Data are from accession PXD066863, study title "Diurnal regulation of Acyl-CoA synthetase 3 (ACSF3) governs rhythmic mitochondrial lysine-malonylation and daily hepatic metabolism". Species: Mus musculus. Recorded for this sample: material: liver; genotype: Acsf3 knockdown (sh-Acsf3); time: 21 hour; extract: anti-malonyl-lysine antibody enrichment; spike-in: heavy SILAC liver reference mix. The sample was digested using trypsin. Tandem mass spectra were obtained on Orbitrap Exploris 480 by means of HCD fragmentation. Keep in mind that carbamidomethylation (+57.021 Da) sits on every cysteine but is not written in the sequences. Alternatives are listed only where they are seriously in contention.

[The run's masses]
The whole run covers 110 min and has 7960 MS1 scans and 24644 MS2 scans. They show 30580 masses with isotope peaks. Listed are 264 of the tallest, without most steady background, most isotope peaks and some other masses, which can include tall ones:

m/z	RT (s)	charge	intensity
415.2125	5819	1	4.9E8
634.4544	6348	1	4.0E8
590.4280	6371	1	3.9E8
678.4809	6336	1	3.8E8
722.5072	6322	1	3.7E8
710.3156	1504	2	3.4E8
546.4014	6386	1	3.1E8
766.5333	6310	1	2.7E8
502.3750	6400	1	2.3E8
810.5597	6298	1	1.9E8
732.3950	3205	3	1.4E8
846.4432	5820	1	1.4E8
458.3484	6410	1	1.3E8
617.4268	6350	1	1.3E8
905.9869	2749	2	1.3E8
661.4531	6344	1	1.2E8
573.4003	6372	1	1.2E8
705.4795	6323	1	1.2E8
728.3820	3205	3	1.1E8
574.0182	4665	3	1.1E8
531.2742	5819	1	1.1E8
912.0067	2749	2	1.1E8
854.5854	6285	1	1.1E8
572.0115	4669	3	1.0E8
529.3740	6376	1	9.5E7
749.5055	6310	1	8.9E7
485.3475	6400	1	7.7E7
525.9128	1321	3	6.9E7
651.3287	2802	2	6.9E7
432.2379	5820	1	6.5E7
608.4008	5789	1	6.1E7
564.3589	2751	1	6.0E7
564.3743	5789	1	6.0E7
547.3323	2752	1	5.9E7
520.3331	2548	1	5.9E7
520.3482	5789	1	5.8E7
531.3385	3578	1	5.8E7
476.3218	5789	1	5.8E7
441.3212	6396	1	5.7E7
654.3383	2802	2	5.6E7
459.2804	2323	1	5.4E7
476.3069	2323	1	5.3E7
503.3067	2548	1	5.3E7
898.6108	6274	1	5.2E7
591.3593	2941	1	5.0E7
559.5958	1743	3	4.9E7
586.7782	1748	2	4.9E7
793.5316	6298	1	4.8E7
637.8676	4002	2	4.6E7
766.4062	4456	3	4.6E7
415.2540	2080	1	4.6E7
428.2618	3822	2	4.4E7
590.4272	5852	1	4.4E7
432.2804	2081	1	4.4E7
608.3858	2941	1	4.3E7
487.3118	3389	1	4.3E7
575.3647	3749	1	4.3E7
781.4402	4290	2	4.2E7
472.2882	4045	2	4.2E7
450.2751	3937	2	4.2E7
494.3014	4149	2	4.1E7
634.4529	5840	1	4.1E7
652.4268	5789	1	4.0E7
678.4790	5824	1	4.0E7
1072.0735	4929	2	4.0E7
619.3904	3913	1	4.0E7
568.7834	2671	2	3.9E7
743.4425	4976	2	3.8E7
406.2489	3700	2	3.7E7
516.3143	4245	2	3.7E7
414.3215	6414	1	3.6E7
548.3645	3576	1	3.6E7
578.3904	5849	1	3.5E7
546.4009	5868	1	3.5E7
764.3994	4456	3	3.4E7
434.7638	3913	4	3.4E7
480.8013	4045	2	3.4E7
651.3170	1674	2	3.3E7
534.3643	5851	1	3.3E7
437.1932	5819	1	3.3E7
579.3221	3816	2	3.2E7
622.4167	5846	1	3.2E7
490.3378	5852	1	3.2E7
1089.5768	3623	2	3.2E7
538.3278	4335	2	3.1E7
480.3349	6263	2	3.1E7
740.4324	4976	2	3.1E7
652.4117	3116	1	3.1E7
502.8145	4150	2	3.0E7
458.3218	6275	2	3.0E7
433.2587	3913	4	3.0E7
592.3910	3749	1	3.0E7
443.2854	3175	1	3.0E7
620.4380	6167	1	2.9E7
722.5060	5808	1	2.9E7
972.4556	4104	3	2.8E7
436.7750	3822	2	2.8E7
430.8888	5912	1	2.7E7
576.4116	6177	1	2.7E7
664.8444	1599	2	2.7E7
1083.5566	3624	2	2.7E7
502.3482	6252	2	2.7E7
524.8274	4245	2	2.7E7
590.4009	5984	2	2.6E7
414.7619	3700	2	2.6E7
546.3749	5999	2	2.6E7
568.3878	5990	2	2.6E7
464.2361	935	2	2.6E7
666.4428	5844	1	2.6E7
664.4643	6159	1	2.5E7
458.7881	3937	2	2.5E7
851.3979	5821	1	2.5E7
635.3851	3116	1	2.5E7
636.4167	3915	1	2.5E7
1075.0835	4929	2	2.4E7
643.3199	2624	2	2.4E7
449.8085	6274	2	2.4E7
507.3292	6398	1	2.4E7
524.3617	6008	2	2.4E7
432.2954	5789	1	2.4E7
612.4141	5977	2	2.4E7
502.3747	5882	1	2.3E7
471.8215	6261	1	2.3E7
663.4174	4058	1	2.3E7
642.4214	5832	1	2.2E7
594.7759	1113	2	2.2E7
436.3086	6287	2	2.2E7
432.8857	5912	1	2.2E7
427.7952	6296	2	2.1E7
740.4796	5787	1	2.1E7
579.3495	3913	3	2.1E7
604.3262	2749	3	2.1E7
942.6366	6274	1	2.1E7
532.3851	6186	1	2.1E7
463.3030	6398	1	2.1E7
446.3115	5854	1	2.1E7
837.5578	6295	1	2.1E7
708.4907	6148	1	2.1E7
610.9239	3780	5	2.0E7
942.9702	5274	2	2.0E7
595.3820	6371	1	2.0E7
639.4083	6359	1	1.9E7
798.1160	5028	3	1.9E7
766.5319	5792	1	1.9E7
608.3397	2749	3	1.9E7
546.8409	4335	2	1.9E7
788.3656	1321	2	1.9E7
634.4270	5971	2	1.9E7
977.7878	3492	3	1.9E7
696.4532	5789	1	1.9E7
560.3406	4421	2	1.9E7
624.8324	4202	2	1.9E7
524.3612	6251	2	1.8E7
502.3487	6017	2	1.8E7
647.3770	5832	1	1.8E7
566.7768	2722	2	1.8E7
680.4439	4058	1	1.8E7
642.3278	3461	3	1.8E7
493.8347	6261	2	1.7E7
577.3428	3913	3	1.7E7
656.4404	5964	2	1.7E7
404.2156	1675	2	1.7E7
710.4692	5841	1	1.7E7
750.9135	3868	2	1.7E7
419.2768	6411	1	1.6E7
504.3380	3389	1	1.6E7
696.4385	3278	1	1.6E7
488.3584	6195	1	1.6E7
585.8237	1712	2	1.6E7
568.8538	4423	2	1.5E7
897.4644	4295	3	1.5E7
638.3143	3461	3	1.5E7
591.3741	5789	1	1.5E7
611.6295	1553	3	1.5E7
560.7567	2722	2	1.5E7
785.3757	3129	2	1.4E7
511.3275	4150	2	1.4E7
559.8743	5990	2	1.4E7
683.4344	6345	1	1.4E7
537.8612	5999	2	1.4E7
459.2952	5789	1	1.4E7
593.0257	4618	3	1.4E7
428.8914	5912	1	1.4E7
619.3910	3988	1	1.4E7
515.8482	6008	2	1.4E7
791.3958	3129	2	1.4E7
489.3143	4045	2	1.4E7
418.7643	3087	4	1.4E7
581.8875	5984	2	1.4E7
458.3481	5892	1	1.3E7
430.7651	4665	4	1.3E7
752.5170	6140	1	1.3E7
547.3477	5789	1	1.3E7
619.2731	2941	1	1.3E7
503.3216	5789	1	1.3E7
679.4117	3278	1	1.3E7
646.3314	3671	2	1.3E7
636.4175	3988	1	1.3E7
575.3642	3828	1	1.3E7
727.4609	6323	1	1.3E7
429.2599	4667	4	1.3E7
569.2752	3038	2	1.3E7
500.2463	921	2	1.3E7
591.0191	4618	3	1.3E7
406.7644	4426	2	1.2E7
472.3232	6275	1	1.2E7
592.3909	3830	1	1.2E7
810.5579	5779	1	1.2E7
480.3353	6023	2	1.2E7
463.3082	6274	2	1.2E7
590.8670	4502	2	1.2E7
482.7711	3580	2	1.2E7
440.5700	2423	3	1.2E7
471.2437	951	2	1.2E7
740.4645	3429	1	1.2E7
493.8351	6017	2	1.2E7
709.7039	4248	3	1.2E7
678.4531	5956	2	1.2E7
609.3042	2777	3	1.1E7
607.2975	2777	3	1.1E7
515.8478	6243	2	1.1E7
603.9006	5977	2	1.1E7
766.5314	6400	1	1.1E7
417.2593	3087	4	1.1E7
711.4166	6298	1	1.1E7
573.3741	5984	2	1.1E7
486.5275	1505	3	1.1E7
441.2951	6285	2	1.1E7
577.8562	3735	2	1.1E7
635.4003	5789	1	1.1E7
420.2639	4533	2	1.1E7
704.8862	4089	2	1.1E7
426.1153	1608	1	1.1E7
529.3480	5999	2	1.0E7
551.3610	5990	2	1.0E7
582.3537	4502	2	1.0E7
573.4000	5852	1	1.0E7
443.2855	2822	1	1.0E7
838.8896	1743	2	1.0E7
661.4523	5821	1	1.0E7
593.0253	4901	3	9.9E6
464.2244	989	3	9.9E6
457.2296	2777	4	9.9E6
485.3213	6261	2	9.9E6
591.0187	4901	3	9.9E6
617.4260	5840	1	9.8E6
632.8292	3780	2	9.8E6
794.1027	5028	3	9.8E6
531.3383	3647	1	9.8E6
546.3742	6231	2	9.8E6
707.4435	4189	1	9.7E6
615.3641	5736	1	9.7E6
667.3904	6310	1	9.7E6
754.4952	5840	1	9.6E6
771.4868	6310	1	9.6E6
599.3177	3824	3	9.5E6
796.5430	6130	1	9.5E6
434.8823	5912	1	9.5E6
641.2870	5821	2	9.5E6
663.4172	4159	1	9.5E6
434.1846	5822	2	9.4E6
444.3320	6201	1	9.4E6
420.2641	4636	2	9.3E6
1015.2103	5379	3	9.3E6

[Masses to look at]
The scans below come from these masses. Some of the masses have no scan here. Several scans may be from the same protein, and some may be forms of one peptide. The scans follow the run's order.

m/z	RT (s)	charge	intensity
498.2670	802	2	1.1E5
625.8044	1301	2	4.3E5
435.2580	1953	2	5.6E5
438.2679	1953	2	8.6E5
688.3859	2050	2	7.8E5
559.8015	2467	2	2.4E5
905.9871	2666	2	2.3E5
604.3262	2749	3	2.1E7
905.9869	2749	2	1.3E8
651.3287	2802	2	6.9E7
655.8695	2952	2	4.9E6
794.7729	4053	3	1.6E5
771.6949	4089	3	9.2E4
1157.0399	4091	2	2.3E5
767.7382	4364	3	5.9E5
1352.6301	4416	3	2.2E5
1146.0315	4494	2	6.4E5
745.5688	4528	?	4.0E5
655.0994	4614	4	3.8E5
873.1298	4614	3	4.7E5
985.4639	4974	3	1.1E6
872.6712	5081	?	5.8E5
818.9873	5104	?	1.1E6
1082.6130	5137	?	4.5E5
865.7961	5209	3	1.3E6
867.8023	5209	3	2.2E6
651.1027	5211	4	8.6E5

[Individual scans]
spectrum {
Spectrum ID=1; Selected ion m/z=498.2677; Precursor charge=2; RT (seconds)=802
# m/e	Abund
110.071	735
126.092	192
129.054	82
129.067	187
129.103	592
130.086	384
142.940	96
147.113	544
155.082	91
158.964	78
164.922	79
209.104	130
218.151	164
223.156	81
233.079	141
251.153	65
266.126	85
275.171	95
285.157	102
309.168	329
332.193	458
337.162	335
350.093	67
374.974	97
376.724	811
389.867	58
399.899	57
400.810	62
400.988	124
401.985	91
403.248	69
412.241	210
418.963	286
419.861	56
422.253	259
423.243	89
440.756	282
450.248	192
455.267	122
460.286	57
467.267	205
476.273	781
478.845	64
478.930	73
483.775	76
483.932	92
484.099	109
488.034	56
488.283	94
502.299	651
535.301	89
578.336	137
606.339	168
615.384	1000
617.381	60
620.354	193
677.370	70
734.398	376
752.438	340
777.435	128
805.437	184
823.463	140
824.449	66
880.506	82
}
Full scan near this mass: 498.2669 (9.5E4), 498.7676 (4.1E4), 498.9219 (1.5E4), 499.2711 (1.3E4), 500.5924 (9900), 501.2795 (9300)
Interpretation: AGAHLK[Malonyl]GGAK
Match confidence: 0.99
Peaks accounted for: 147.113 -> y(1) | 218.151 -> y(2) | 275.171 -> y(3) | 332.193 -> y(4) | 129.067 -> b(2) | 337.162 -> b(4) | 450.248 -> b(5) | 129.103 -> y(1)-H2O | 130.086 -> y(1)-NH3 | 309.168 -> a(4) | 422.253 -> a(5) | 266.126 -> int. GAH | 110.071 -> immonium H

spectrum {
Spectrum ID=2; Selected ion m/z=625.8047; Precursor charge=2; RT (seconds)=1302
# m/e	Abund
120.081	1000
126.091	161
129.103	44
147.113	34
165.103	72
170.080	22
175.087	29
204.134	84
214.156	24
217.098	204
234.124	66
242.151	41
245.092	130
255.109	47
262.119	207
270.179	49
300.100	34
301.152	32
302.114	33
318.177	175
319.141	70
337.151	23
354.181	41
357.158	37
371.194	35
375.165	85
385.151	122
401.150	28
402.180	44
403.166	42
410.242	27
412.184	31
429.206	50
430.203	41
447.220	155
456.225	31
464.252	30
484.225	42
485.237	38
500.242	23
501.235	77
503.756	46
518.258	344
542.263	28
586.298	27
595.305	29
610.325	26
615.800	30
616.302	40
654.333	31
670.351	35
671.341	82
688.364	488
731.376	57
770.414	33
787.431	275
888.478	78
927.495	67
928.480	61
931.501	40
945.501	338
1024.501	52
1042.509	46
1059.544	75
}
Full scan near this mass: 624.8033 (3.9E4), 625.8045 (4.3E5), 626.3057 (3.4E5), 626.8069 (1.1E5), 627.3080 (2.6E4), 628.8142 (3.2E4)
Interpretation: FNGTVK[Malonyl]AENGK
Match confidence: 0.99
Peaks accounted for: 147.113 -> y(1) | 204.134 -> y(2) | 318.177 -> y(3) | 447.220 -> y(4) | 518.258 -> y(5) | 262.119 -> b(2) | 319.141 -> b(3) | 129.103 -> y(1)-H2O | 301.152 -> y(3)-NH3 | 429.206 -> y(4)-H2O | 500.242 -> y(5)-H2O | 501.235 -> y(5)-NH3 | 245.092 -> b(2)-NH3 | 302.114 -> b(3)-NH3 | 402.180 -> b(4)-H2O | 403.166 -> b(4)-NH3 | 234.124 -> a(2) | 120.081 -> immonium F

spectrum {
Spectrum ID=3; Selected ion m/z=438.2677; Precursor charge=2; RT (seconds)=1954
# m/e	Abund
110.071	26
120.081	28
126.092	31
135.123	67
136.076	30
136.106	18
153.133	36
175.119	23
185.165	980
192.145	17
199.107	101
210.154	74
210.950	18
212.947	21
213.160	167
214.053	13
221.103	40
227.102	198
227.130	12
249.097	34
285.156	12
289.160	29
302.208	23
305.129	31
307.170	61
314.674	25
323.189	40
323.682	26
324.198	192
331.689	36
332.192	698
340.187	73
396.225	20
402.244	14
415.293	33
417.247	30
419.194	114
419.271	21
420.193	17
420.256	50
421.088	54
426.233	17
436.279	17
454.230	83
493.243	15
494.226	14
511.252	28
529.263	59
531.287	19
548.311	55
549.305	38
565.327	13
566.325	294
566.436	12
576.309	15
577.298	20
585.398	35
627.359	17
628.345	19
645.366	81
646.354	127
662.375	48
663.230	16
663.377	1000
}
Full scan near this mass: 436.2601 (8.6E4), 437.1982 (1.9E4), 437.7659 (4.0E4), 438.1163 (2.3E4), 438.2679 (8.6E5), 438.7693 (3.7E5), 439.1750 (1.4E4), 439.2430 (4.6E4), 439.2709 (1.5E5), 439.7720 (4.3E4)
Interpretation: VIPELNGK[Label:13C(6)]
Match confidence: 0.99
Peaks accounted for: 153.133 -> y(1) | 210.154 -> y(2) | 324.198 -> y(3) | 566.325 -> y(5) | 663.377 -> y(6) | 332.192 -> y(6)²⁺ | 213.160 -> b(2) | 135.123 -> y(1)-H2O | 136.106 -> y(1)-NH3 | 192.145 -> y(2)-H2O | 307.170 -> y(3)-NH3 | 419.271 -> y(4)-H2O | 420.256 -> y(4)-NH3 | 548.311 -> y(5)-H2O | 645.366 -> y(6)-H2O | 646.354 -> y(6)-NH3 | 323.189 -> y(6)-H2O²⁺ | 323.682 -> y(6)-NH3²⁺ | 185.165 -> a(2) | 199.107 -> int. PE-CO | 227.102 -> int. PE | 285.156 -> int. LNG | 340.187 -> int. IPE | 454.230 -> int. PELN | 511.252 -> int. PELNG

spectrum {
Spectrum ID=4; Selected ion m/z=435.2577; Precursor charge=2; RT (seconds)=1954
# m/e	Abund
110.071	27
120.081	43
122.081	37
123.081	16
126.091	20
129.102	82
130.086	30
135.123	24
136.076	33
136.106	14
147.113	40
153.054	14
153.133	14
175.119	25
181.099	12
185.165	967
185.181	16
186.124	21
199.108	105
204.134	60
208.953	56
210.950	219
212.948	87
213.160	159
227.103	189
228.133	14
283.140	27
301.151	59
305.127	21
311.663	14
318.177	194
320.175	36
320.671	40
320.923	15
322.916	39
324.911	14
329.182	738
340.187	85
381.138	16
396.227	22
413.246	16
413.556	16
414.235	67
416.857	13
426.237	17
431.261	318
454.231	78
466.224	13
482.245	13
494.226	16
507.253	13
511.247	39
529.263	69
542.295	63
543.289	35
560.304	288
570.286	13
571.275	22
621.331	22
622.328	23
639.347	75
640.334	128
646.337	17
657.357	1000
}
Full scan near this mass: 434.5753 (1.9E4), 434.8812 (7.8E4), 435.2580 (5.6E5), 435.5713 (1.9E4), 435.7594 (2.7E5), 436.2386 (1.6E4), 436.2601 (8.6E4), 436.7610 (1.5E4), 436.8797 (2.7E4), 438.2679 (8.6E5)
Against scan 3, the neutral mass is about 6.02 Da lighter. Shared peaks include scan 3's b(2). Moved by the same mass: that scan's y(1) to 147.113, y(2) to 204.134, y(3) to 318.177, y(5) to 560.304, y(6) to 657.357.
Interpretation: VIPELNGK
Match confidence: 0.99
Peaks accounted for: 147.113 -> y(1) | 204.134 -> y(2) | 318.177 -> y(3) | 431.261 -> y(4) | 560.304 -> y(5) | 657.357 -> y(6) | 329.182 -> y(6)²⁺ | 213.160 -> b(2) | 129.102 -> y(1)-H2O | 130.086 -> y(1)-NH3 | 186.124 -> y(2)-H2O | 301.151 -> y(3)-NH3 | 414.235 -> y(4)-NH3 | 542.295 -> y(5)-H2O | 639.347 -> y(6)-H2O | 640.334 -> y(6)-NH3 | 320.175 -> y(6)-H2O²⁺ | 320.671 -> y(6)-NH3²⁺ | 185.165 -> a(2) | 199.108 -> int. PE-CO | 227.103 -> int. PE | 228.133 -> int. LN | 340.187 -> int. IPE | 454.231 -> int. PELN | 511.247 -> int. PELNG

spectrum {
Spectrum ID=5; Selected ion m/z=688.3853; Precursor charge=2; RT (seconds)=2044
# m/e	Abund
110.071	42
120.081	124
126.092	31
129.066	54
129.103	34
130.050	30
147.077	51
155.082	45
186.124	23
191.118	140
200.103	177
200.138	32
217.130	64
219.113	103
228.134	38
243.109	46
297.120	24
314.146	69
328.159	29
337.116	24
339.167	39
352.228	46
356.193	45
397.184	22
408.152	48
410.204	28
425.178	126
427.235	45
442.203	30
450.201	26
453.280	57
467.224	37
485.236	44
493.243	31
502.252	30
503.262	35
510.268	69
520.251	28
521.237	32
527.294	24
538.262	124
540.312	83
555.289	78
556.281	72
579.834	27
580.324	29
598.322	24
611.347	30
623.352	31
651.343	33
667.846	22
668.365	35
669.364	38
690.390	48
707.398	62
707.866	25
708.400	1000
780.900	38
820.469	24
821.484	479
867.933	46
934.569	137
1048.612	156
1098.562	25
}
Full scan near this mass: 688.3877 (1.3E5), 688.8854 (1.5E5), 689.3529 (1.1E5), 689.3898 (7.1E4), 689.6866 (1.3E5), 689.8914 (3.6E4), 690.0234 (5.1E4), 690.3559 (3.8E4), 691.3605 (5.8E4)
Interpretation: GAAQNIIPASTGAAK[Label:13C(6)]
Match confidence: 0.99
Peaks accounted for: 352.228 -> y(4) | 453.280 -> y(5) | 540.312 -> y(6) | 611.347 -> y(7) | 708.400 -> y(8) | 821.484 -> y(9) | 934.569 -> y(10) | 1048.612 -> y(11) | 129.066 -> b(2) | 200.103 -> b(3) | 328.159 -> b(4) | 442.203 -> b(5) | 555.289 -> b(6) | 690.390 -> y(8)-H2O | 579.834 -> y(12)-H2O²⁺ | 580.324 -> y(12)-NH3²⁺ | 425.178 -> b(5)-NH3 | 538.262 -> b(6)-NH3 | 651.343 -> b(7)-NH3 | 527.294 -> a(6) | 200.138 -> int. NI-CO | 228.134 -> int. NI | 243.109 -> int. QN | 314.146 -> int. AQN | 356.193 -> int. QNI | 485.236 -> int. PASTGA

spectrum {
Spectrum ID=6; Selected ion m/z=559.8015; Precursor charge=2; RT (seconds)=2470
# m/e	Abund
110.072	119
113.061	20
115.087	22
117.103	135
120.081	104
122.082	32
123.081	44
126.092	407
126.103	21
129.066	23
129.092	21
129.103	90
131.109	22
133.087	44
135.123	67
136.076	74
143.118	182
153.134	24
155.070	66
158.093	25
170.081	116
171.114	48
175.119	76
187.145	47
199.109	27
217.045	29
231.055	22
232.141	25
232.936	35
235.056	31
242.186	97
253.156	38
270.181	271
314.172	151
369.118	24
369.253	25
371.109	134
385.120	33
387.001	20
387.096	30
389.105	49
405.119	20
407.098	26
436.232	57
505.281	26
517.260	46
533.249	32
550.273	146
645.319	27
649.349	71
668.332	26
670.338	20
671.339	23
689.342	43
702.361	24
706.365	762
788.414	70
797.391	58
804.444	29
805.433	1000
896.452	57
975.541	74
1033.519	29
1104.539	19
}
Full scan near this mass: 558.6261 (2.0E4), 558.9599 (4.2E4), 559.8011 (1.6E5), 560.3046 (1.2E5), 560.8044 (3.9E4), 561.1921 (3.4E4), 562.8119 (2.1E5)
Interpretation: VK[Malonyl]VGVNGFGR
Match confidence: 0.99
Peaks accounted for: 175.119 -> y(1) | 232.141 -> y(2) | 436.232 -> y(4) | 550.273 -> y(5) | 649.349 -> y(6) | 706.365 -> y(7) | 805.433 -> y(8) | 314.172 -> b(2) | 158.093 -> y(1)-NH3 | 533.249 -> y(5)-NH3 | 689.342 -> y(7)-NH3 | 788.414 -> y(8)-NH3 | 120.081 -> immonium F

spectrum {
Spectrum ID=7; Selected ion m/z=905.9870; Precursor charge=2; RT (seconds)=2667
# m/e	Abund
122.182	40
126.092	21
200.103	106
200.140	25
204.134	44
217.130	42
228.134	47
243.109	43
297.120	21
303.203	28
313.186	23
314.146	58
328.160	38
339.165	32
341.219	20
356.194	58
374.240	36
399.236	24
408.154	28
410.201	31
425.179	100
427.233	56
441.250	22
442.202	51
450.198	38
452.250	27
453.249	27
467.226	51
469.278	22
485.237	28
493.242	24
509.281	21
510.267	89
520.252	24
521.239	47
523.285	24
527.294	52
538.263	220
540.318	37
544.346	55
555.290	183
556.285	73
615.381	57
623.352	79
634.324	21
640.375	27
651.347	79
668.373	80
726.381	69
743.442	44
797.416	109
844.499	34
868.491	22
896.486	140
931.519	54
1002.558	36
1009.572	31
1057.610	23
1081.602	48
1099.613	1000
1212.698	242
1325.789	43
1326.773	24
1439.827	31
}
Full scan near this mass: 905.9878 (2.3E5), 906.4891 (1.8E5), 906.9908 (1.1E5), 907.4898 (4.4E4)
Relative to scan 5, the neutral mass is about 435.20 Da heavier. Recurring here: scan 5's b(3), b(4), b(5) and b(6).
Interpretation: GAAQNIIPASTGAAK[Malonyl]AVGK
Match confidence: 0.90
Peaks accounted for: 204.134 -> y(2) | 303.203 -> y(3) | 374.240 -> y(4) | 200.103 -> b(3) | 328.160 -> b(4) | 442.202 -> b(5) | 555.290 -> b(6) | 668.373 -> b(7) | 425.179 -> b(5)-NH3 | 538.263 -> b(6)-NH3 | 651.347 -> b(7)-NH3 | 527.294 -> a(6) | 640.375 -> a(7) | 228.134 -> int. AVG | 314.146 -> int. AQN | 341.219 -> int. NII | 356.194 -> int. QNI | 427.233 -> int. AQNI | 469.278 -> int. QNII | 485.237 -> int. PASTGA

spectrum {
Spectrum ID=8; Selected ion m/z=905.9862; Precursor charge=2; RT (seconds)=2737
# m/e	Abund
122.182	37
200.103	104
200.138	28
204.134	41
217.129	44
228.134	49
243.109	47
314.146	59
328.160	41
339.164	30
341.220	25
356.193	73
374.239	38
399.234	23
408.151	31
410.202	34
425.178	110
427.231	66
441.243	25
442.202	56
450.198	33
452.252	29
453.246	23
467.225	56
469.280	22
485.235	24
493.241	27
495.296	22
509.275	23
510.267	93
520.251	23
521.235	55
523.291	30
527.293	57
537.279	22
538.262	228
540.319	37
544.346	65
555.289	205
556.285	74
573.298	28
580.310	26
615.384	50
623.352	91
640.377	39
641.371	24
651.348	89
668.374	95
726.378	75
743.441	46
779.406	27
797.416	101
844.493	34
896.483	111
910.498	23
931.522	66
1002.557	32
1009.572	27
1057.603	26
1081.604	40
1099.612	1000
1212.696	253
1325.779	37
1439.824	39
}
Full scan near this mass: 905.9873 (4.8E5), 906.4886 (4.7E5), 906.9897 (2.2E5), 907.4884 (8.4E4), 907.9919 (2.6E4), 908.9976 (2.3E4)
The same precursor as scan 7. Shared peaks include scan 7's b(3), b(4), b(5), b(6), b(7), y(2) and y(4).
Interpretation: GAAQNIIPASTGAAK[Malonyl]AVGK
Match confidence: 0.85
Peaks accounted for: 204.134 -> y(2) | 374.239 -> y(4) | 200.103 -> b(3) | 328.160 -> b(4) | 442.202 -> b(5) | 555.289 -> b(6) | 668.374 -> b(7) | 425.178 -> b(5)-NH3 | 537.279 -> b(6)-H2O | 538.262 -> b(6)-NH3 | 651.348 -> b(7)-NH3 | 527.293 -> a(6) | 640.377 -> a(7) | 228.134 -> int. AVG | 314.146 -> int. AQN | 341.220 -> int. NII | 356.193 -> int. QNI | 427.231 -> int. AQNI | 469.280 -> int. QNII | 485.235 -> int. PASTGA

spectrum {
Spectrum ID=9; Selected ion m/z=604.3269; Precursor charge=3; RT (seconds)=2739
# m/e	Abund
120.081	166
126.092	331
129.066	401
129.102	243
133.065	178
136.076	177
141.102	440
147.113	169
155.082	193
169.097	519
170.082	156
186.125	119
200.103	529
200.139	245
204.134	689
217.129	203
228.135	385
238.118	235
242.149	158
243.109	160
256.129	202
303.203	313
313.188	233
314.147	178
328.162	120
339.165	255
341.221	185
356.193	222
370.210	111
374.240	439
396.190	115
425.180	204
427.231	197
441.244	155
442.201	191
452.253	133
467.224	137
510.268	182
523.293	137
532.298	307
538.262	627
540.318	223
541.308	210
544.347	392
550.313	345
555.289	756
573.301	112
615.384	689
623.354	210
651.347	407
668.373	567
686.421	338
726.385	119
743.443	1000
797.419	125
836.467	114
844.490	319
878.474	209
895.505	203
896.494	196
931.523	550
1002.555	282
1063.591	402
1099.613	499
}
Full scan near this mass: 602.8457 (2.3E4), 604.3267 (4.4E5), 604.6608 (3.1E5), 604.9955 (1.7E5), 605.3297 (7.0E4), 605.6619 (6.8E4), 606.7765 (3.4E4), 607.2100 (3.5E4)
The same neutral mass as scan 7, at another charge. Shared peaks include that scan's b(3), b(4), b(5), b(6), b(7), y(2), y(3) and y(4).
Interpretation: GAAQNIIPASTGAAK[Malonyl]AVGK
Match confidence: 0.99
Peaks accounted for: 147.113 -> y(1) | 204.134 -> y(2) | 303.203 -> y(3) | 374.240 -> y(4) | 129.066 -> b(2) | 200.103 -> b(3) | 328.162 -> b(4) | 442.201 -> b(5) | 555.289 -> b(6) | 668.373 -> b(7) | 836.467 -> b(9) | 129.102 -> y(1)-H2O | 186.125 -> y(2)-H2O | 425.180 -> b(5)-NH3 | 538.262 -> b(6)-NH3 | 651.347 -> b(7)-NH3 | 228.135 -> int. AVG | 238.118 -> int. PAS-H2O | 256.129 -> int. PAS | 314.147 -> int. AQN | 341.221 -> int. NII | 356.193 -> int. QNI | 427.231 -> int. AQNI

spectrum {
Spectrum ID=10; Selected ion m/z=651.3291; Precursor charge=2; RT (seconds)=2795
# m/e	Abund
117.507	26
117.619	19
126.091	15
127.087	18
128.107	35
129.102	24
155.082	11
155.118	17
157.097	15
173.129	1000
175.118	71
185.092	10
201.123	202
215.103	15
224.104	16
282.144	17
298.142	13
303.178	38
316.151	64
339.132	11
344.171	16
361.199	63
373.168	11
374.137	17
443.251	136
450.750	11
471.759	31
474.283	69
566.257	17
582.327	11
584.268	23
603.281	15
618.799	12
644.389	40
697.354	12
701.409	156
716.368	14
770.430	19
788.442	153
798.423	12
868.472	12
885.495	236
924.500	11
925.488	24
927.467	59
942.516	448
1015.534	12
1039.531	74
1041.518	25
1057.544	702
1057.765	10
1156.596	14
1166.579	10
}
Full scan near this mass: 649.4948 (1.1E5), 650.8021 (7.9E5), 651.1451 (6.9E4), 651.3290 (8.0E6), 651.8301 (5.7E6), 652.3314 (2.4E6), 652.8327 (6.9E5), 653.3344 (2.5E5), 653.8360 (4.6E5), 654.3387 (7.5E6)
Interpretation: TVDGPSGK[Malonyl]LWR
Match confidence: 0.99
Peaks accounted for: 175.118 -> y(1) | 361.199 -> y(2) | 474.283 -> y(3) | 201.123 -> b(2) | 316.151 -> b(3) | 373.168 -> b(4) | 344.171 -> y(2)-NH3 | 298.142 -> b(3)-H2O | 173.129 -> a(2)

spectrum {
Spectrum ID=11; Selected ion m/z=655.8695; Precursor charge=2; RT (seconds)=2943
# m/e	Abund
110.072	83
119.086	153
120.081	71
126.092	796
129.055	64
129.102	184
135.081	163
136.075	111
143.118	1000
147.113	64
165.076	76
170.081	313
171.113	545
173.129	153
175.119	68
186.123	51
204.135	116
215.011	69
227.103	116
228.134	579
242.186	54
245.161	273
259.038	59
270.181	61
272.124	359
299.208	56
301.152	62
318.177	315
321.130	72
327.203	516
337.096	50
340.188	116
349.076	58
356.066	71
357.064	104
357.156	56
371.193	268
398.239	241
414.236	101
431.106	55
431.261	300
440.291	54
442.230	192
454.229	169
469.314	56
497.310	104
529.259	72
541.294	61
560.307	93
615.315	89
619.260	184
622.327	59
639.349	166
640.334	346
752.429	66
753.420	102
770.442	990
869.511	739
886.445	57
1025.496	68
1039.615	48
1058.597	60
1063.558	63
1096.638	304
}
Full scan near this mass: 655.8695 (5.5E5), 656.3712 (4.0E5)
Against scan 4, this peptide measures about 441.22 Da heavier. Recurring here: scan 4's y(1), y(2), y(3), y(4) and y(5).
Interpretation: AVGK[Malonyl]VIPELNGK
Match confidence: 0.99
Peaks accounted for: 147.113 -> y(1) | 204.135 -> y(2) | 318.177 -> y(3) | 431.261 -> y(4) | 560.307 -> y(5) | 770.442 -> y(7) | 869.511 -> y(8) | 171.113 -> b(2) | 228.134 -> b(3) | 442.230 -> b(4) | 541.294 -> b(5) | 129.102 -> y(1)-H2O | 186.123 -> y(2)-H2O | 301.152 -> y(3)-NH3 | 414.236 -> y(4)-NH3 | 639.349 -> y(6)-H2O | 640.334 -> y(6)-NH3 | 752.429 -> y(7)-H2O | 753.420 -> y(7)-NH3 | 143.118 -> a(2) | 227.103 -> int. PE | 272.124 -> int. GK[Malonyl] | 340.188 -> int. IPE | 371.193 -> int. VGK[Malonyl] | 454.229 -> int. PELN

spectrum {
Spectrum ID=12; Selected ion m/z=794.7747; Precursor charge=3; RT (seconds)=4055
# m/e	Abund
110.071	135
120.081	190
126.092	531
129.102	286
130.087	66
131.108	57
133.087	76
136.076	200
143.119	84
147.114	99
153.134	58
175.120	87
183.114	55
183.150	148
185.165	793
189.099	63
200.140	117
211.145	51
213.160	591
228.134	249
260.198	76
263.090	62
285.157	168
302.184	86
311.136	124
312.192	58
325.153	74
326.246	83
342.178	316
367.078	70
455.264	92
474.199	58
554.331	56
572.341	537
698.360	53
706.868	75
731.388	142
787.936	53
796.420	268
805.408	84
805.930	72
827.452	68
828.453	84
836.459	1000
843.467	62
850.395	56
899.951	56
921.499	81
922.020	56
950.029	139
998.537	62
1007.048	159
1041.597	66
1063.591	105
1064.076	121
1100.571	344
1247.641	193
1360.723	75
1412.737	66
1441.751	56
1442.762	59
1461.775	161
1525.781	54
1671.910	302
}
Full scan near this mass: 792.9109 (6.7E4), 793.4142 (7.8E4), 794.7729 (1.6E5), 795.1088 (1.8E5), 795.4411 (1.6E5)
Interpretation: LVINGK[Malonyl]PITIFQERDPTNIK
Match confidence: 0.99
Peaks accounted for: 147.114 -> y(1) | 260.198 -> y(2) | 572.341 -> y(5) | 843.467 -> y(7) | 1100.571 -> y(9) | 1247.641 -> y(10) | 1360.723 -> y(11) | 1461.775 -> y(12) | 731.388 -> y(12)²⁺ | 787.936 -> y(13)²⁺ | 1671.910 -> y(14) | 836.459 -> y(14)²⁺ | 213.160 -> b(2) | 326.246 -> b(3) | 129.102 -> y(1)-H2O | 130.087 -> y(1)-NH3 | 554.331 -> y(5)-H2O | 827.452 -> y(14)-H2O²⁺ | 185.165 -> a(2) | 183.150 -> int. PI-CO | 200.140 -> int. IN-CO | 211.145 -> int. PI | 228.134 -> int. IN | 285.157 -> int. ING | 312.192 -> int. PIT | 120.081 -> immonium F

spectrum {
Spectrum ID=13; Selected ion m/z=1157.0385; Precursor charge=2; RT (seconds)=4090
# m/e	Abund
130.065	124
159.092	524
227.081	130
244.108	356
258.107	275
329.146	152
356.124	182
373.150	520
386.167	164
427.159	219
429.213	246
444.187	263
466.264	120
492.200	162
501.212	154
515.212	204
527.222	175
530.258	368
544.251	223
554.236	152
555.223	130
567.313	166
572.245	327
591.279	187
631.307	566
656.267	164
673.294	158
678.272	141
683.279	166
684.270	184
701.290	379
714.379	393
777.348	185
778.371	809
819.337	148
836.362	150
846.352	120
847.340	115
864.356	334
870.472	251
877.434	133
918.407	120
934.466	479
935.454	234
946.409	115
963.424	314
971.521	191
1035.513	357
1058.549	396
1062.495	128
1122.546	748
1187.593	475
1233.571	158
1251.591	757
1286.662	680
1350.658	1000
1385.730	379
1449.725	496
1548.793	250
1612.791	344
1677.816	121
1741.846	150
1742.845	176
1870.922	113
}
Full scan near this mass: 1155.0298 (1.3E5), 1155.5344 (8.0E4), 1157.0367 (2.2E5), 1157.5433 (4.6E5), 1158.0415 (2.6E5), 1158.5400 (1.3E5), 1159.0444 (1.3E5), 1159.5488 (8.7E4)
Interpretation: WGEAGAEYVVESTGVFTTM[Oxidation]EK[Label:13C(6)]
Match confidence: 0.99
Peaks accounted for: 429.213 -> y(3) | 530.258 -> y(4) | 631.307 -> y(5) | 778.371 -> y(6) | 877.434 -> y(7) | 934.466 -> y(8) | 1035.513 -> y(9) | 1122.546 -> y(10) | 1251.591 -> y(11) | 1350.658 -> y(12) | 1449.725 -> y(13) | 1612.791 -> y(14) | 1741.846 -> y(15) | 935.454 -> y(17)²⁺ | 244.108 -> b(2) | 373.150 -> b(3) | 444.187 -> b(4) | 501.212 -> b(5) | 572.245 -> b(6) | 701.290 -> b(7) | 864.356 -> b(8) | 963.424 -> b(9) | 1062.495 -> b(10) | 466.264 -> y(4)-CH4SO | 714.379 -> y(6)-CH4SO | 870.472 -> y(8)-CH4SO | 971.521 -> y(9)-CH4SO | 1058.549 -> y(10)-CH4SO | 1187.593 -> y(11)-CH4SO | 1233.571 -> y(11)-H2O | 1286.662 -> y(12)-CH4SO | 1385.730 -> y(13)-CH4SO | 1548.793 -> y(14)-CH4SO | 554.236 -> b(6)-H2O | 683.279 -> b(7)-H2O | 846.352 -> b(8)-H2O | 544.251 -> a(6) | 673.294 -> a(7) | 836.362 -> a(8) | 258.107 -> int. GEA | 329.146 -> int. EAGA | 159.092 -> immonium W | 1742.845 -> y(15) iso1

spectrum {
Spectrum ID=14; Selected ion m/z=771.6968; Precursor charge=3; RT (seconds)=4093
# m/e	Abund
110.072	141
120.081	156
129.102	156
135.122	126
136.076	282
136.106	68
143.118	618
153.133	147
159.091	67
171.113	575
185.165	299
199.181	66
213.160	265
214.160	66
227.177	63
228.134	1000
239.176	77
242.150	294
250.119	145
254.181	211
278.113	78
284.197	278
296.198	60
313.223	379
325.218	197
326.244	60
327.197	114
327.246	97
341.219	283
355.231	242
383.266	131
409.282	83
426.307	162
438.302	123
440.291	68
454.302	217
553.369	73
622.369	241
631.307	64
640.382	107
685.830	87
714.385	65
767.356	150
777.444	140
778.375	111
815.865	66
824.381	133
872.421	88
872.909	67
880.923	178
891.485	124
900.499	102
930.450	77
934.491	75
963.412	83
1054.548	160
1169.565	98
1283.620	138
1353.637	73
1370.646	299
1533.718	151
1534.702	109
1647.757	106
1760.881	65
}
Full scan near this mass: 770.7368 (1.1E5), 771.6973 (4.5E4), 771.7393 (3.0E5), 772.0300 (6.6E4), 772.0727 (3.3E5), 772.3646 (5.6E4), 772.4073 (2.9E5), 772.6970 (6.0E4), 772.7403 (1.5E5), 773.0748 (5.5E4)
The same neutral mass as scan 13, at another charge and at about the same time. The peaks in common include scan 13's b(9), y(5) and y(6).
Interpretation: WGEAGAEYVVESTGVFTTM[Oxidation]EK[Label:13C(6)]
Match confidence: 0.60
Peaks accounted for: 153.133 -> y(1) | 631.307 -> y(5) | 778.375 -> y(6) | 963.412 -> b(9) | 135.122 -> y(1)-H2O | 136.106 -> y(1)-NH3 | 120.081 -> immonium F | 136.076 -> immonium Y | 159.091 -> immonium W

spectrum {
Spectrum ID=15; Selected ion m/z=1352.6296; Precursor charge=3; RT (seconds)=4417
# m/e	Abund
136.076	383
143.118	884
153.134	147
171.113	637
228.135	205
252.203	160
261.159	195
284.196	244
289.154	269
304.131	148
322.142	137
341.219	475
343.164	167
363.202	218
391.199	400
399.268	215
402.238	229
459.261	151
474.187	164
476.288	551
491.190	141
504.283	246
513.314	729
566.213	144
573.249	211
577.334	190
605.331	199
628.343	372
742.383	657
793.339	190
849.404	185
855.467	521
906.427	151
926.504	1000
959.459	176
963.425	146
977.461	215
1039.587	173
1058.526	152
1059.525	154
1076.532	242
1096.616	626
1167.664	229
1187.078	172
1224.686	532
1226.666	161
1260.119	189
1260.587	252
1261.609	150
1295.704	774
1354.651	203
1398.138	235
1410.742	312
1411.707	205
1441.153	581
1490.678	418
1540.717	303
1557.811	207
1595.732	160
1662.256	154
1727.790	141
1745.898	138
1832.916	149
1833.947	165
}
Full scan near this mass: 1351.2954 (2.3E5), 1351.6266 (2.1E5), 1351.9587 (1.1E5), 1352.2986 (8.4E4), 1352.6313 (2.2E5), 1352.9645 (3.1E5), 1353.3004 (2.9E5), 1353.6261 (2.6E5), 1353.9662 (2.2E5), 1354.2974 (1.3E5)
Interpretation: GILGYTEDQVVSCDFNSNSHSSTFDAGAGIALNDNFVK[Label:13C(6)]
Match confidence: 0.99
Peaks accounted for: 153.134 -> y(1) | 252.203 -> y(2) | 399.268 -> y(3) | 513.314 -> y(4) | 628.343 -> y(5) | 742.383 -> y(6) | 855.467 -> y(7) | 926.504 -> y(8) | 1039.587 -> y(9) | 1096.616 -> y(10) | 1167.664 -> y(11) | 1224.686 -> y(12) | 1295.704 -> y(13) | 1410.742 -> y(14) | 1557.811 -> y(15) | 1745.898 -> y(17) | 1832.916 -> y(18) | 1260.119 -> y(24)²⁺ | 1441.153 -> y(27)²⁺ | 1490.678 -> y(28)²⁺ | 171.113 -> b(2) | 284.196 -> b(3) | 341.219 -> b(4) | 504.283 -> b(5) | 605.331 -> b(6) | 849.404 -> b(8) | 977.461 -> b(9) | 1076.532 -> b(10) | 1595.732 -> y(30)-NH3²⁺ | 959.459 -> b(9)-H2O | 1058.526 -> b(10)-H2O | 143.118 -> a(2) | 476.288 -> a(5) | 577.334 -> a(6) | 228.135 -> int. QV | 304.131 -> int. GYT-H2O | 322.142 -> int. GYT | 343.164 -> int. DQV | 474.187 -> int. TEDQ | 491.190 -> int. NDNF | 136.076 -> immonium Y | 1059.525 -> b(10)-H2O iso1

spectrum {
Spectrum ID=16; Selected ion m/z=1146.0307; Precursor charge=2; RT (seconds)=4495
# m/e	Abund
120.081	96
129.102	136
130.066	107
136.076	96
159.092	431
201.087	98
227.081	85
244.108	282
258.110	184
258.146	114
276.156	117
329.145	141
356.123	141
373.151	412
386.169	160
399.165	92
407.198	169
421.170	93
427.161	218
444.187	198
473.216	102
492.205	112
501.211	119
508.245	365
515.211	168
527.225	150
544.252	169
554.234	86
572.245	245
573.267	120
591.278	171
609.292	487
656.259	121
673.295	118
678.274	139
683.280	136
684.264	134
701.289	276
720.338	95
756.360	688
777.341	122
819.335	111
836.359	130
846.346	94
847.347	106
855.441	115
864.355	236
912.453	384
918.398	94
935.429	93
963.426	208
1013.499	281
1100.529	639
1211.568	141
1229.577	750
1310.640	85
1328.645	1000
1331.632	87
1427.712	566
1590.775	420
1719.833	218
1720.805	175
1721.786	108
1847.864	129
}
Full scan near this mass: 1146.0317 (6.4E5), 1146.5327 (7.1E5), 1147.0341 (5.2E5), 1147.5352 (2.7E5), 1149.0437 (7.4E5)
Against scan 13, this peptide measures about 22.02 Da lighter. The peaks in common include scan 13's b(2), b(3), b(4), b(5), b(6), b(7), b(8) and b(9). Shifted by that mass: that scan's y(3) to 407.198, y(4) to 508.245, y(5) to 609.292, y(6) to 756.360, y(8) to 912.453.
Interpretation: WGEAGAEYVVESTGVFTTMEK
Match confidence: 0.99
Peaks accounted for: 276.156 -> y(2) | 407.198 -> y(3) | 508.245 -> y(4) | 609.292 -> y(5) | 756.360 -> y(6) | 912.453 -> y(8) | 1013.499 -> y(9) | 1100.529 -> y(10) | 1229.577 -> y(11) | 1328.645 -> y(12) | 1427.712 -> y(13) | 1590.775 -> y(14) | 1719.833 -> y(15) | 1847.864 -> y(17) | 244.108 -> b(2) | 373.151 -> b(3) | 444.187 -> b(4) | 501.211 -> b(5) | 572.245 -> b(6) | 701.289 -> b(7) | 864.355 -> b(8) | 963.426 -> b(9) | 129.102 -> y(1)-H2O | 258.146 -> y(2)-H2O | 591.278 -> y(5)-H2O | 1211.568 -> y(11)-H2O | 1310.640 -> y(12)-H2O | 554.234 -> b(6)-H2O | 683.280 -> b(7)-H2O | 846.346 -> b(8)-H2O | 473.216 -> a(5) | 544.252 -> a(6) | 673.295 -> a(7) | 836.359 -> a(8) | 935.429 -> a(9) | 201.087 -> int. EA | 258.110 -> int. GEA | 329.145 -> int. EAGA | 421.170 -> int. GAEY | 120.081 -> immonium F | 136.076 -> immonium Y | 159.092 -> immonium W

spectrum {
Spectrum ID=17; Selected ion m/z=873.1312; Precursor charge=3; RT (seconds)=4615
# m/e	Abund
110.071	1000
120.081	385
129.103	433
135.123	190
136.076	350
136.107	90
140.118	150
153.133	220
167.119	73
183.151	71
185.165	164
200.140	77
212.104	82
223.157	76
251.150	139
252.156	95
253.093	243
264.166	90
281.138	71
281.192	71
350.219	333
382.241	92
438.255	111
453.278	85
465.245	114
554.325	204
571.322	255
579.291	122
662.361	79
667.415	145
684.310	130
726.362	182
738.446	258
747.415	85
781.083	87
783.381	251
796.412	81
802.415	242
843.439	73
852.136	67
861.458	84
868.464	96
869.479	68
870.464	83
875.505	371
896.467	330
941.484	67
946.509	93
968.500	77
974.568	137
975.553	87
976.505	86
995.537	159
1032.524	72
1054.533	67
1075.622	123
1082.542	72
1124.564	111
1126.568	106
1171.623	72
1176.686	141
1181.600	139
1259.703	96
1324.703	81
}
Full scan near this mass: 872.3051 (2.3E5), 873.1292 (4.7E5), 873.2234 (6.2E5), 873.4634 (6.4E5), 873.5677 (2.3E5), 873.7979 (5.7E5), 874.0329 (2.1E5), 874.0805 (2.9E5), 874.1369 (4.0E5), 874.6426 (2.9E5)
Interpretation: VIHDNFGIVEGLM[Oxidation]TTVHAITATQK[Label:13C(6)]
Match confidence: 0.99
Peaks accounted for: 153.133 -> y(1) | 281.192 -> y(2) | 382.241 -> y(3) | 453.278 -> y(4) | 554.325 -> y(5) | 667.415 -> y(6) | 738.446 -> y(7) | 875.505 -> y(8) | 438.255 -> y(8)²⁺ | 974.568 -> y(9) | 1075.622 -> y(10) | 1176.686 -> y(11) | 662.361 -> y(12)²⁺ | 747.415 -> y(14)²⁺ | 861.458 -> y(16)²⁺ | 946.509 -> y(18)²⁺ | 802.415 -> y(22)³⁺ | 350.219 -> b(3) | 465.245 -> b(4) | 579.291 -> b(5) | 726.362 -> b(6) | 783.381 -> b(7) | 896.467 -> b(8) | 995.537 -> b(9) | 1124.564 -> b(10) | 1181.600 -> b(11) | 1032.524 -> b(19)²⁺ | 135.123 -> y(1)-H2O | 136.107 -> y(1)-NH3 | 264.166 -> y(2)-NH3 | 1259.703 -> y(12)-CH4SO | 281.138 -> b(5)-H2O²⁺ | 185.165 -> a(2) | 868.464 -> a(8) | 223.157 -> int. IH-CO | 251.150 -> int. IH | 253.093 -> int. HD | 110.071 -> immonium H | 120.081 -> immonium F

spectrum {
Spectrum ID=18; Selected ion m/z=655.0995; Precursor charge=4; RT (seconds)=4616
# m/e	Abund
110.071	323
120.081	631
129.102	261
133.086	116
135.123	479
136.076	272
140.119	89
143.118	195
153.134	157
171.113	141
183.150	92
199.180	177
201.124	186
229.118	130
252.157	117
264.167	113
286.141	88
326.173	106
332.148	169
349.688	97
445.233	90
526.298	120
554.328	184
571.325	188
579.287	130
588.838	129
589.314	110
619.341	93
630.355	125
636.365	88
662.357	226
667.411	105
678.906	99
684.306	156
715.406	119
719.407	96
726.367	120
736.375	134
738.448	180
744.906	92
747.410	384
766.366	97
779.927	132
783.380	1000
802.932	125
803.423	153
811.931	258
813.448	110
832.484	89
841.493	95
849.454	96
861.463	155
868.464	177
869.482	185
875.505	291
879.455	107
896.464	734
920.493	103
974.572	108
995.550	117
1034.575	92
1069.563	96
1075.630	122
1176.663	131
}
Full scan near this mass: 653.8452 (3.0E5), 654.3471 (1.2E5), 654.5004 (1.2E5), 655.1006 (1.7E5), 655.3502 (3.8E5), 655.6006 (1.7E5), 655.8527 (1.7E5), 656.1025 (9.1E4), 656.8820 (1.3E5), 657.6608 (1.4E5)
Same neutral mass as scan 17, in a different charge state and at about the same time. Recurring here: that scan's y(7), y(8), y(9), y(10), y(11), y(12)²⁺, y(14)²⁺ and y(16)²⁺.
Interpretation: VIHDNFGIVEGLM[Oxidation]TTVHAITATQK[Label:13C(6)]
Match confidence: 0.99
Peaks accounted for: 153.134 -> y(1) | 554.328 -> y(5) | 667.411 -> y(6) | 738.448 -> y(7) | 875.505 -> y(8) | 974.572 -> y(9) | 1075.630 -> y(10) | 1176.663 -> y(11) | 588.838 -> y(11)²⁺ | 662.357 -> y(12)²⁺ | 747.410 -> y(14)²⁺ | 811.931 -> y(15)²⁺ | 861.463 -> y(16)²⁺ | 579.287 -> b(5) | 726.367 -> b(6) | 783.380 -> b(7) | 896.464 -> b(8) | 135.123 -> y(1)-H2O | 264.167 -> y(2)-NH3 | 630.355 -> y(12)-CH4SO²⁺ | 715.406 -> y(14)-CH4SO²⁺ | 779.927 -> y(15)-CH4SO²⁺ | 802.932 -> y(15)-H2O²⁺ | 803.423 -> y(15)-NH3²⁺ | 868.464 -> a(8) | 143.118 -> int. GI-CO | 171.113 -> int. GI | 201.124 -> int. TV | 229.118 -> int. VE | 286.141 -> int. VEG | 110.071 -> immonium H | 120.081 -> immonium F

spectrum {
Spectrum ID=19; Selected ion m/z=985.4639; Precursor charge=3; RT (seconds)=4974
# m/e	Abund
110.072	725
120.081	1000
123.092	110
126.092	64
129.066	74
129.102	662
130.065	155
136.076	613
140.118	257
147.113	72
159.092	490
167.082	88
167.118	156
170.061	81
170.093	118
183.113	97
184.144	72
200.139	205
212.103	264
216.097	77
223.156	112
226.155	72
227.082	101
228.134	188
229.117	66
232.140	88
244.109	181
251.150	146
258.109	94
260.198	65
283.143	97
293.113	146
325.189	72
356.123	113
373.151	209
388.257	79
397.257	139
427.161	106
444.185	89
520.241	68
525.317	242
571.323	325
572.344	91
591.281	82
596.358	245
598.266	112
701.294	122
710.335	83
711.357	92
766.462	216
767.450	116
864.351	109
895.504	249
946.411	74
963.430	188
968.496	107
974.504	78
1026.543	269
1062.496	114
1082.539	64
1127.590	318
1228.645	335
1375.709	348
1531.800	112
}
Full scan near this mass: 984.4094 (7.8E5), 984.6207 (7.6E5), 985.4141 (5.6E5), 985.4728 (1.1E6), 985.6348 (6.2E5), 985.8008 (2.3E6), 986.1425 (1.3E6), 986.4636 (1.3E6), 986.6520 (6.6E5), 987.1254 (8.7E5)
Relative to scan 16, the neutral mass is about 663.32 Da heavier. Recurring here: that scan's b(2), b(3), b(4), b(7), b(8) and b(9).
Interpretation: WGEAGAEYVVESTGVFTTMEK[Malonyl]AGAHLK
Match confidence: 0.90
Peaks accounted for: 147.113 -> y(1) | 260.198 -> y(2) | 397.257 -> y(3) | 525.317 -> y(5) | 596.358 -> y(6) | 244.109 -> b(2) | 373.151 -> b(3) | 444.185 -> b(4) | 701.294 -> b(7) | 864.351 -> b(8) | 963.430 -> b(9) | 1062.496 -> b(10) | 129.102 -> y(1)-H2O | 258.109 -> int. GEA | 110.072 -> immonium H | 120.081 -> immonium F | 136.076 -> immonium Y | 159.092 -> immonium W

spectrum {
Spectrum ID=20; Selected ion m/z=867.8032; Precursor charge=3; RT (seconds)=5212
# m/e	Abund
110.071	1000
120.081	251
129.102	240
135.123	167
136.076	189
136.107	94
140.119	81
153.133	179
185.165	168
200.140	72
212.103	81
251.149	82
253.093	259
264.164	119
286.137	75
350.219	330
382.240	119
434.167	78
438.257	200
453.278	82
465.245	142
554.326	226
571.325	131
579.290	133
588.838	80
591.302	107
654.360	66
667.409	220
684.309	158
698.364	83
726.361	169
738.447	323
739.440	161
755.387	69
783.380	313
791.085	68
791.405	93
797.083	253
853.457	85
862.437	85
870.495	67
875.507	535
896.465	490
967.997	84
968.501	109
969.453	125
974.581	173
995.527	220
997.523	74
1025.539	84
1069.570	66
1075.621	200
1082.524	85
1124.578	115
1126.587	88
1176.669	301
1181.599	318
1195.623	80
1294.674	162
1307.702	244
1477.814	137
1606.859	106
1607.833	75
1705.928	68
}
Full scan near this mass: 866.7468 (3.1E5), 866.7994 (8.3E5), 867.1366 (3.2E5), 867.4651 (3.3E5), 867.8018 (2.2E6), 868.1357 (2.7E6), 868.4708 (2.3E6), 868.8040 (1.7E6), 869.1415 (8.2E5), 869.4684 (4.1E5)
Relative to scan 18, the neutral mass is about 15.98 Da lighter. Recurring here: scan 18's y(5), y(6), y(7), y(8), y(9), y(10), y(11) and y(11)²⁺. Shifted by that mass, divided by the ion's charge: scan 18's y(12)²⁺ to 654.360.
Interpretation: VIHDNFGIVEGLMTTVHAITATQK[Label:13C(6)]
Match confidence: 0.90
Peaks accounted for: 153.133 -> y(1) | 382.240 -> y(3) | 453.278 -> y(4) | 554.326 -> y(5) | 667.409 -> y(6) | 738.447 -> y(7) | 875.507 -> y(8) | 438.257 -> y(8)²⁺ | 974.581 -> y(9) | 1075.621 -> y(10) | 1176.669 -> y(11) | 588.838 -> y(11)²⁺ | 1307.702 -> y(12) | 654.360 -> y(12)²⁺ | 1477.814 -> y(14) | 1606.859 -> y(15) | 1705.928 -> y(16) | 1126.587 -> y(21)²⁺ | 797.083 -> y(22)³⁺ | 350.219 -> b(3) | 465.245 -> b(4) | 579.290 -> b(5) | 726.361 -> b(6) | 783.380 -> b(7) | 896.465 -> b(8) | 995.527 -> b(9) | 1124.578 -> b(10) | 1181.599 -> b(11) | 591.302 -> b(11)²⁺ | 1294.674 -> b(12) | 967.997 -> b(18)²⁺ | 135.123 -> y(1)-H2O | 136.107 -> y(1)-NH3 | 264.164 -> y(2)-NH3 | 185.165 -> a(2) | 698.364 -> a(6) | 755.387 -> a(7) | 251.149 -> int. IH | 253.093 -> int. HD | 434.167 -> int. DNFG | 110.071 -> immonium H | 120.081 -> immonium F | 968.501 -> b(18)²⁺ iso1

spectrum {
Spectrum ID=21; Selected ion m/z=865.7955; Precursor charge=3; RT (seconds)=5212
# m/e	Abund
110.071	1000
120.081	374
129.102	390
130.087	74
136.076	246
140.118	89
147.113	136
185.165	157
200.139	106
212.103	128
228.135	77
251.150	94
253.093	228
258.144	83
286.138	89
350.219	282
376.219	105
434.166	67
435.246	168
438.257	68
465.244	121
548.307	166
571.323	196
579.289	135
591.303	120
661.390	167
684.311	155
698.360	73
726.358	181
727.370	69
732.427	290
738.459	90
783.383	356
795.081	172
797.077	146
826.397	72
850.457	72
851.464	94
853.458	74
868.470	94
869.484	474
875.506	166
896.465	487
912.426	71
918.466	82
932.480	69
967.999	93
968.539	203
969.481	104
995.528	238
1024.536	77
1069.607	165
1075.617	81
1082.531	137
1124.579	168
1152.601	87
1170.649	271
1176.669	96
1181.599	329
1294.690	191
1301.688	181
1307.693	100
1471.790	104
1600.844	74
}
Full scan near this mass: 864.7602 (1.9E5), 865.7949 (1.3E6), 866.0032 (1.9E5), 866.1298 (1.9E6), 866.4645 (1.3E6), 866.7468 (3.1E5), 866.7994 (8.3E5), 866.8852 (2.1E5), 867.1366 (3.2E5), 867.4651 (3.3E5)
Compared with scan 20, this peptide measures about 6.02 Da lighter. Shared peaks include that scan's b(7), b(8), b(9), b(10), b(11), b(11)²⁺, b(12) and b(18)²⁺. Shifted by that mass: scan 20's y(1) to 147.113, y(3) to 376.219, y(5) to 548.307, y(6) to 661.390, y(7) to 732.427.
Interpretation: VIHDNFGIVEGLMTTVHAITATQK
Match confidence: 0.99
Peaks accounted for: 147.113 -> y(1) | 376.219 -> y(3) | 548.307 -> y(5) | 661.390 -> y(6) | 732.427 -> y(7) | 869.484 -> y(8) | 435.246 -> y(8)²⁺ | 1069.607 -> y(10) | 1170.649 -> y(11) | 1301.688 -> y(12) | 1471.790 -> y(14) | 1600.844 -> y(15) | 850.457 -> y(16)²⁺ | 350.219 -> b(3) | 465.244 -> b(4) | 579.289 -> b(5) | 726.358 -> b(6) | 783.383 -> b(7) | 896.465 -> b(8) | 995.528 -> b(9) | 1124.579 -> b(10) | 1181.599 -> b(11) | 591.303 -> b(11)²⁺ | 1294.690 -> b(12) | 932.480 -> b(17)²⁺ | 967.999 -> b(18)²⁺ | 1024.536 -> b(19)²⁺ | 129.102 -> y(1)-H2O | 130.087 -> y(1)-NH3 | 258.144 -> y(2)-NH3 | 1152.601 -> b(22)-NH3²⁺ | 185.165 -> a(2) | 698.360 -> a(6) | 868.470 -> a(8) | 251.150 -> int. IH | 253.093 -> int. HD | 286.138 -> int. VEG | 434.166 -> int. DNFG | 110.071 -> immonium H | 120.081 -> immonium F

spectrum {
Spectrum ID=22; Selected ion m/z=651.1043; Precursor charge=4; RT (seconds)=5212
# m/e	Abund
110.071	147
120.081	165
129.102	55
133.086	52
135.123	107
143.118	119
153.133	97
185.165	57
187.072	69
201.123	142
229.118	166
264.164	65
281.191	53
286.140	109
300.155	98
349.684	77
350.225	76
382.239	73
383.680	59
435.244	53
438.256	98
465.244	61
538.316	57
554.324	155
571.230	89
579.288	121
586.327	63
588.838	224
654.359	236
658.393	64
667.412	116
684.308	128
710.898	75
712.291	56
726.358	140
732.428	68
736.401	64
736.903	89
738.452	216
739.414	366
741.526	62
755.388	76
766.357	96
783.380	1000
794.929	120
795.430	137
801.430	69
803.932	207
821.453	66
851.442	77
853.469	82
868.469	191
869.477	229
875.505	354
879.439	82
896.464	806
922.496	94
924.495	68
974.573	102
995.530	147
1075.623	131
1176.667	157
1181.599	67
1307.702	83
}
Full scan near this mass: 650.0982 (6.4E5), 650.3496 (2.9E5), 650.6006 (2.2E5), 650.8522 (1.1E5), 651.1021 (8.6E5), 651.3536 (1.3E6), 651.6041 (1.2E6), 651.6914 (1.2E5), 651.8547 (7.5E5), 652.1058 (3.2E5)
Same neutral mass as scan 20, at another charge and at about the same time. Recurring here: that scan's y(8), y(8)²⁺, y(9), y(10), y(11), y(11)²⁺, y(12) and y(12)²⁺.
Interpretation: VIHDNFGIVEGLMTTVHAITATQK[Label:13C(6)]
Match confidence: 0.90
Peaks accounted for: 153.133 -> y(1) | 281.191 -> y(2) | 382.239 -> y(3) | 554.324 -> y(5) | 667.412 -> y(6) | 738.452 -> y(7) | 875.505 -> y(8) | 438.256 -> y(8)²⁺ | 974.573 -> y(9) | 1075.623 -> y(10) | 538.316 -> y(10)²⁺ | 1176.667 -> y(11) | 588.838 -> y(11)²⁺ | 1307.702 -> y(12) | 654.359 -> y(12)²⁺ | 710.898 -> y(13)²⁺ | 739.414 -> y(14)²⁺ | 803.932 -> y(15)²⁺ | 853.469 -> y(16)²⁺ | 465.244 -> b(4) | 579.288 -> b(5) | 726.358 -> b(6) | 783.380 -> b(7) | 896.464 -> b(8) | 995.530 -> b(9) | 1181.599 -> b(11) | 135.123 -> y(1)-H2O | 264.164 -> y(2)-NH3 | 794.929 -> y(15)-H2O²⁺ | 766.357 -> b(7)-NH3 | 383.680 -> b(7)-NH3²⁺ | 879.439 -> b(8)-NH3 | 185.165 -> a(2) | 755.388 -> a(7) | 868.469 -> a(8) | 187.072 -> int. EG | 201.123 -> int. TV | 229.118 -> int. VE | 286.140 -> int. VEG | 300.155 -> int. EGL | 110.071 -> immonium H | 120.081 -> immonium F | 795.430 -> y(15)-H2O²⁺ iso1

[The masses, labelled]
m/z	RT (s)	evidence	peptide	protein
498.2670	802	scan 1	AGAHLK[Malonyl]GGAK	Gapdh
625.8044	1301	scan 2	FNGTVK[Malonyl]AENGK	Gapdh
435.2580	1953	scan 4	VIPELNGK	Gapdh
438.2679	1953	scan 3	VIPELNGK[Label:13C(6)]	Gapdh
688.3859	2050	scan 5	GAAQNIIPASTGAAK[Label:13C(6)]	Gapdh
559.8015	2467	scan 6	VK[Malonyl]VGVNGFGR	Gapdh
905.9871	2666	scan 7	GAAQNIIPASTGAAK[Malonyl]AVGK	Gapdh
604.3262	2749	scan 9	GAAQNIIPASTGAAK[Malonyl]AVGK	Gapdh
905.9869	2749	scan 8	GAAQNIIPASTGAAK[Malonyl]AVGK	Gapdh
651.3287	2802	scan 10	TVDGPSGK[Malonyl]LWR	Gapdh
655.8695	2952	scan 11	AVGK[Malonyl]VIPELNGK	Gapdh
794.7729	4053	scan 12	LVINGK[Malonyl]PITIFQERDPTNIK	Gapdh
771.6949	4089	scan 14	WGEAGAEYVVESTGVFTTM[Oxidation]EK[Label:13C(6)] (uncertain)	Gapdh, if the peptide is right
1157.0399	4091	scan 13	WGEAGAEYVVESTGVFTTM[Oxidation]EK[Label:13C(6)]	Gapdh
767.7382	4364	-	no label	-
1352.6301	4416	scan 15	GILGYTEDQVVSCDFNSNSHSSTFDAGAGIALNDNFVK[Label:13C(6)]	Gapdh
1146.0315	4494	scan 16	WGEAGAEYVVESTGVFTTMEK	Gapdh
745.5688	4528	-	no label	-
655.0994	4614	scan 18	VIHDNFGIVEGLM[Oxidation]TTVHAITATQK[Label:13C(6)]	Gapdh
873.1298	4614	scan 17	VIHDNFGIVEGLM[Oxidation]TTVHAITATQK[Label:13C(6)]	Gapdh
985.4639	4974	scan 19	WGEAGAEYVVESTGVFTTMEK[Malonyl]AGAHLK	Gapdh
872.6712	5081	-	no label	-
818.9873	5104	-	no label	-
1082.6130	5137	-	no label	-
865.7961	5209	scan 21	VIHDNFGIVEGLMTTVHAITATQK	Gapdh
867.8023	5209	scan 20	VIHDNFGIVEGLMTTVHAITATQK[Label:13C(6)]	Gapdh
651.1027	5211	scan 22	VIHDNFGIVEGLMTTVHAITATQK[Label:13C(6)]	Gapdh

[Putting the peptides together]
- Scans 1, 2, 3, 4, 5, 6, 7, 8, 9, 10, 11, 12, 13, 15, 16, 17, 18, 19, 20, 21 and 22: 13 peptides of Glyceraldehyde-3-phosphate dehydrogenase (Gapdh, P16858). These scans cover residues 2-11, 54-115, 161-195, 199-225 and 270-307 of its 333 residues. Scan 14 may belong here too.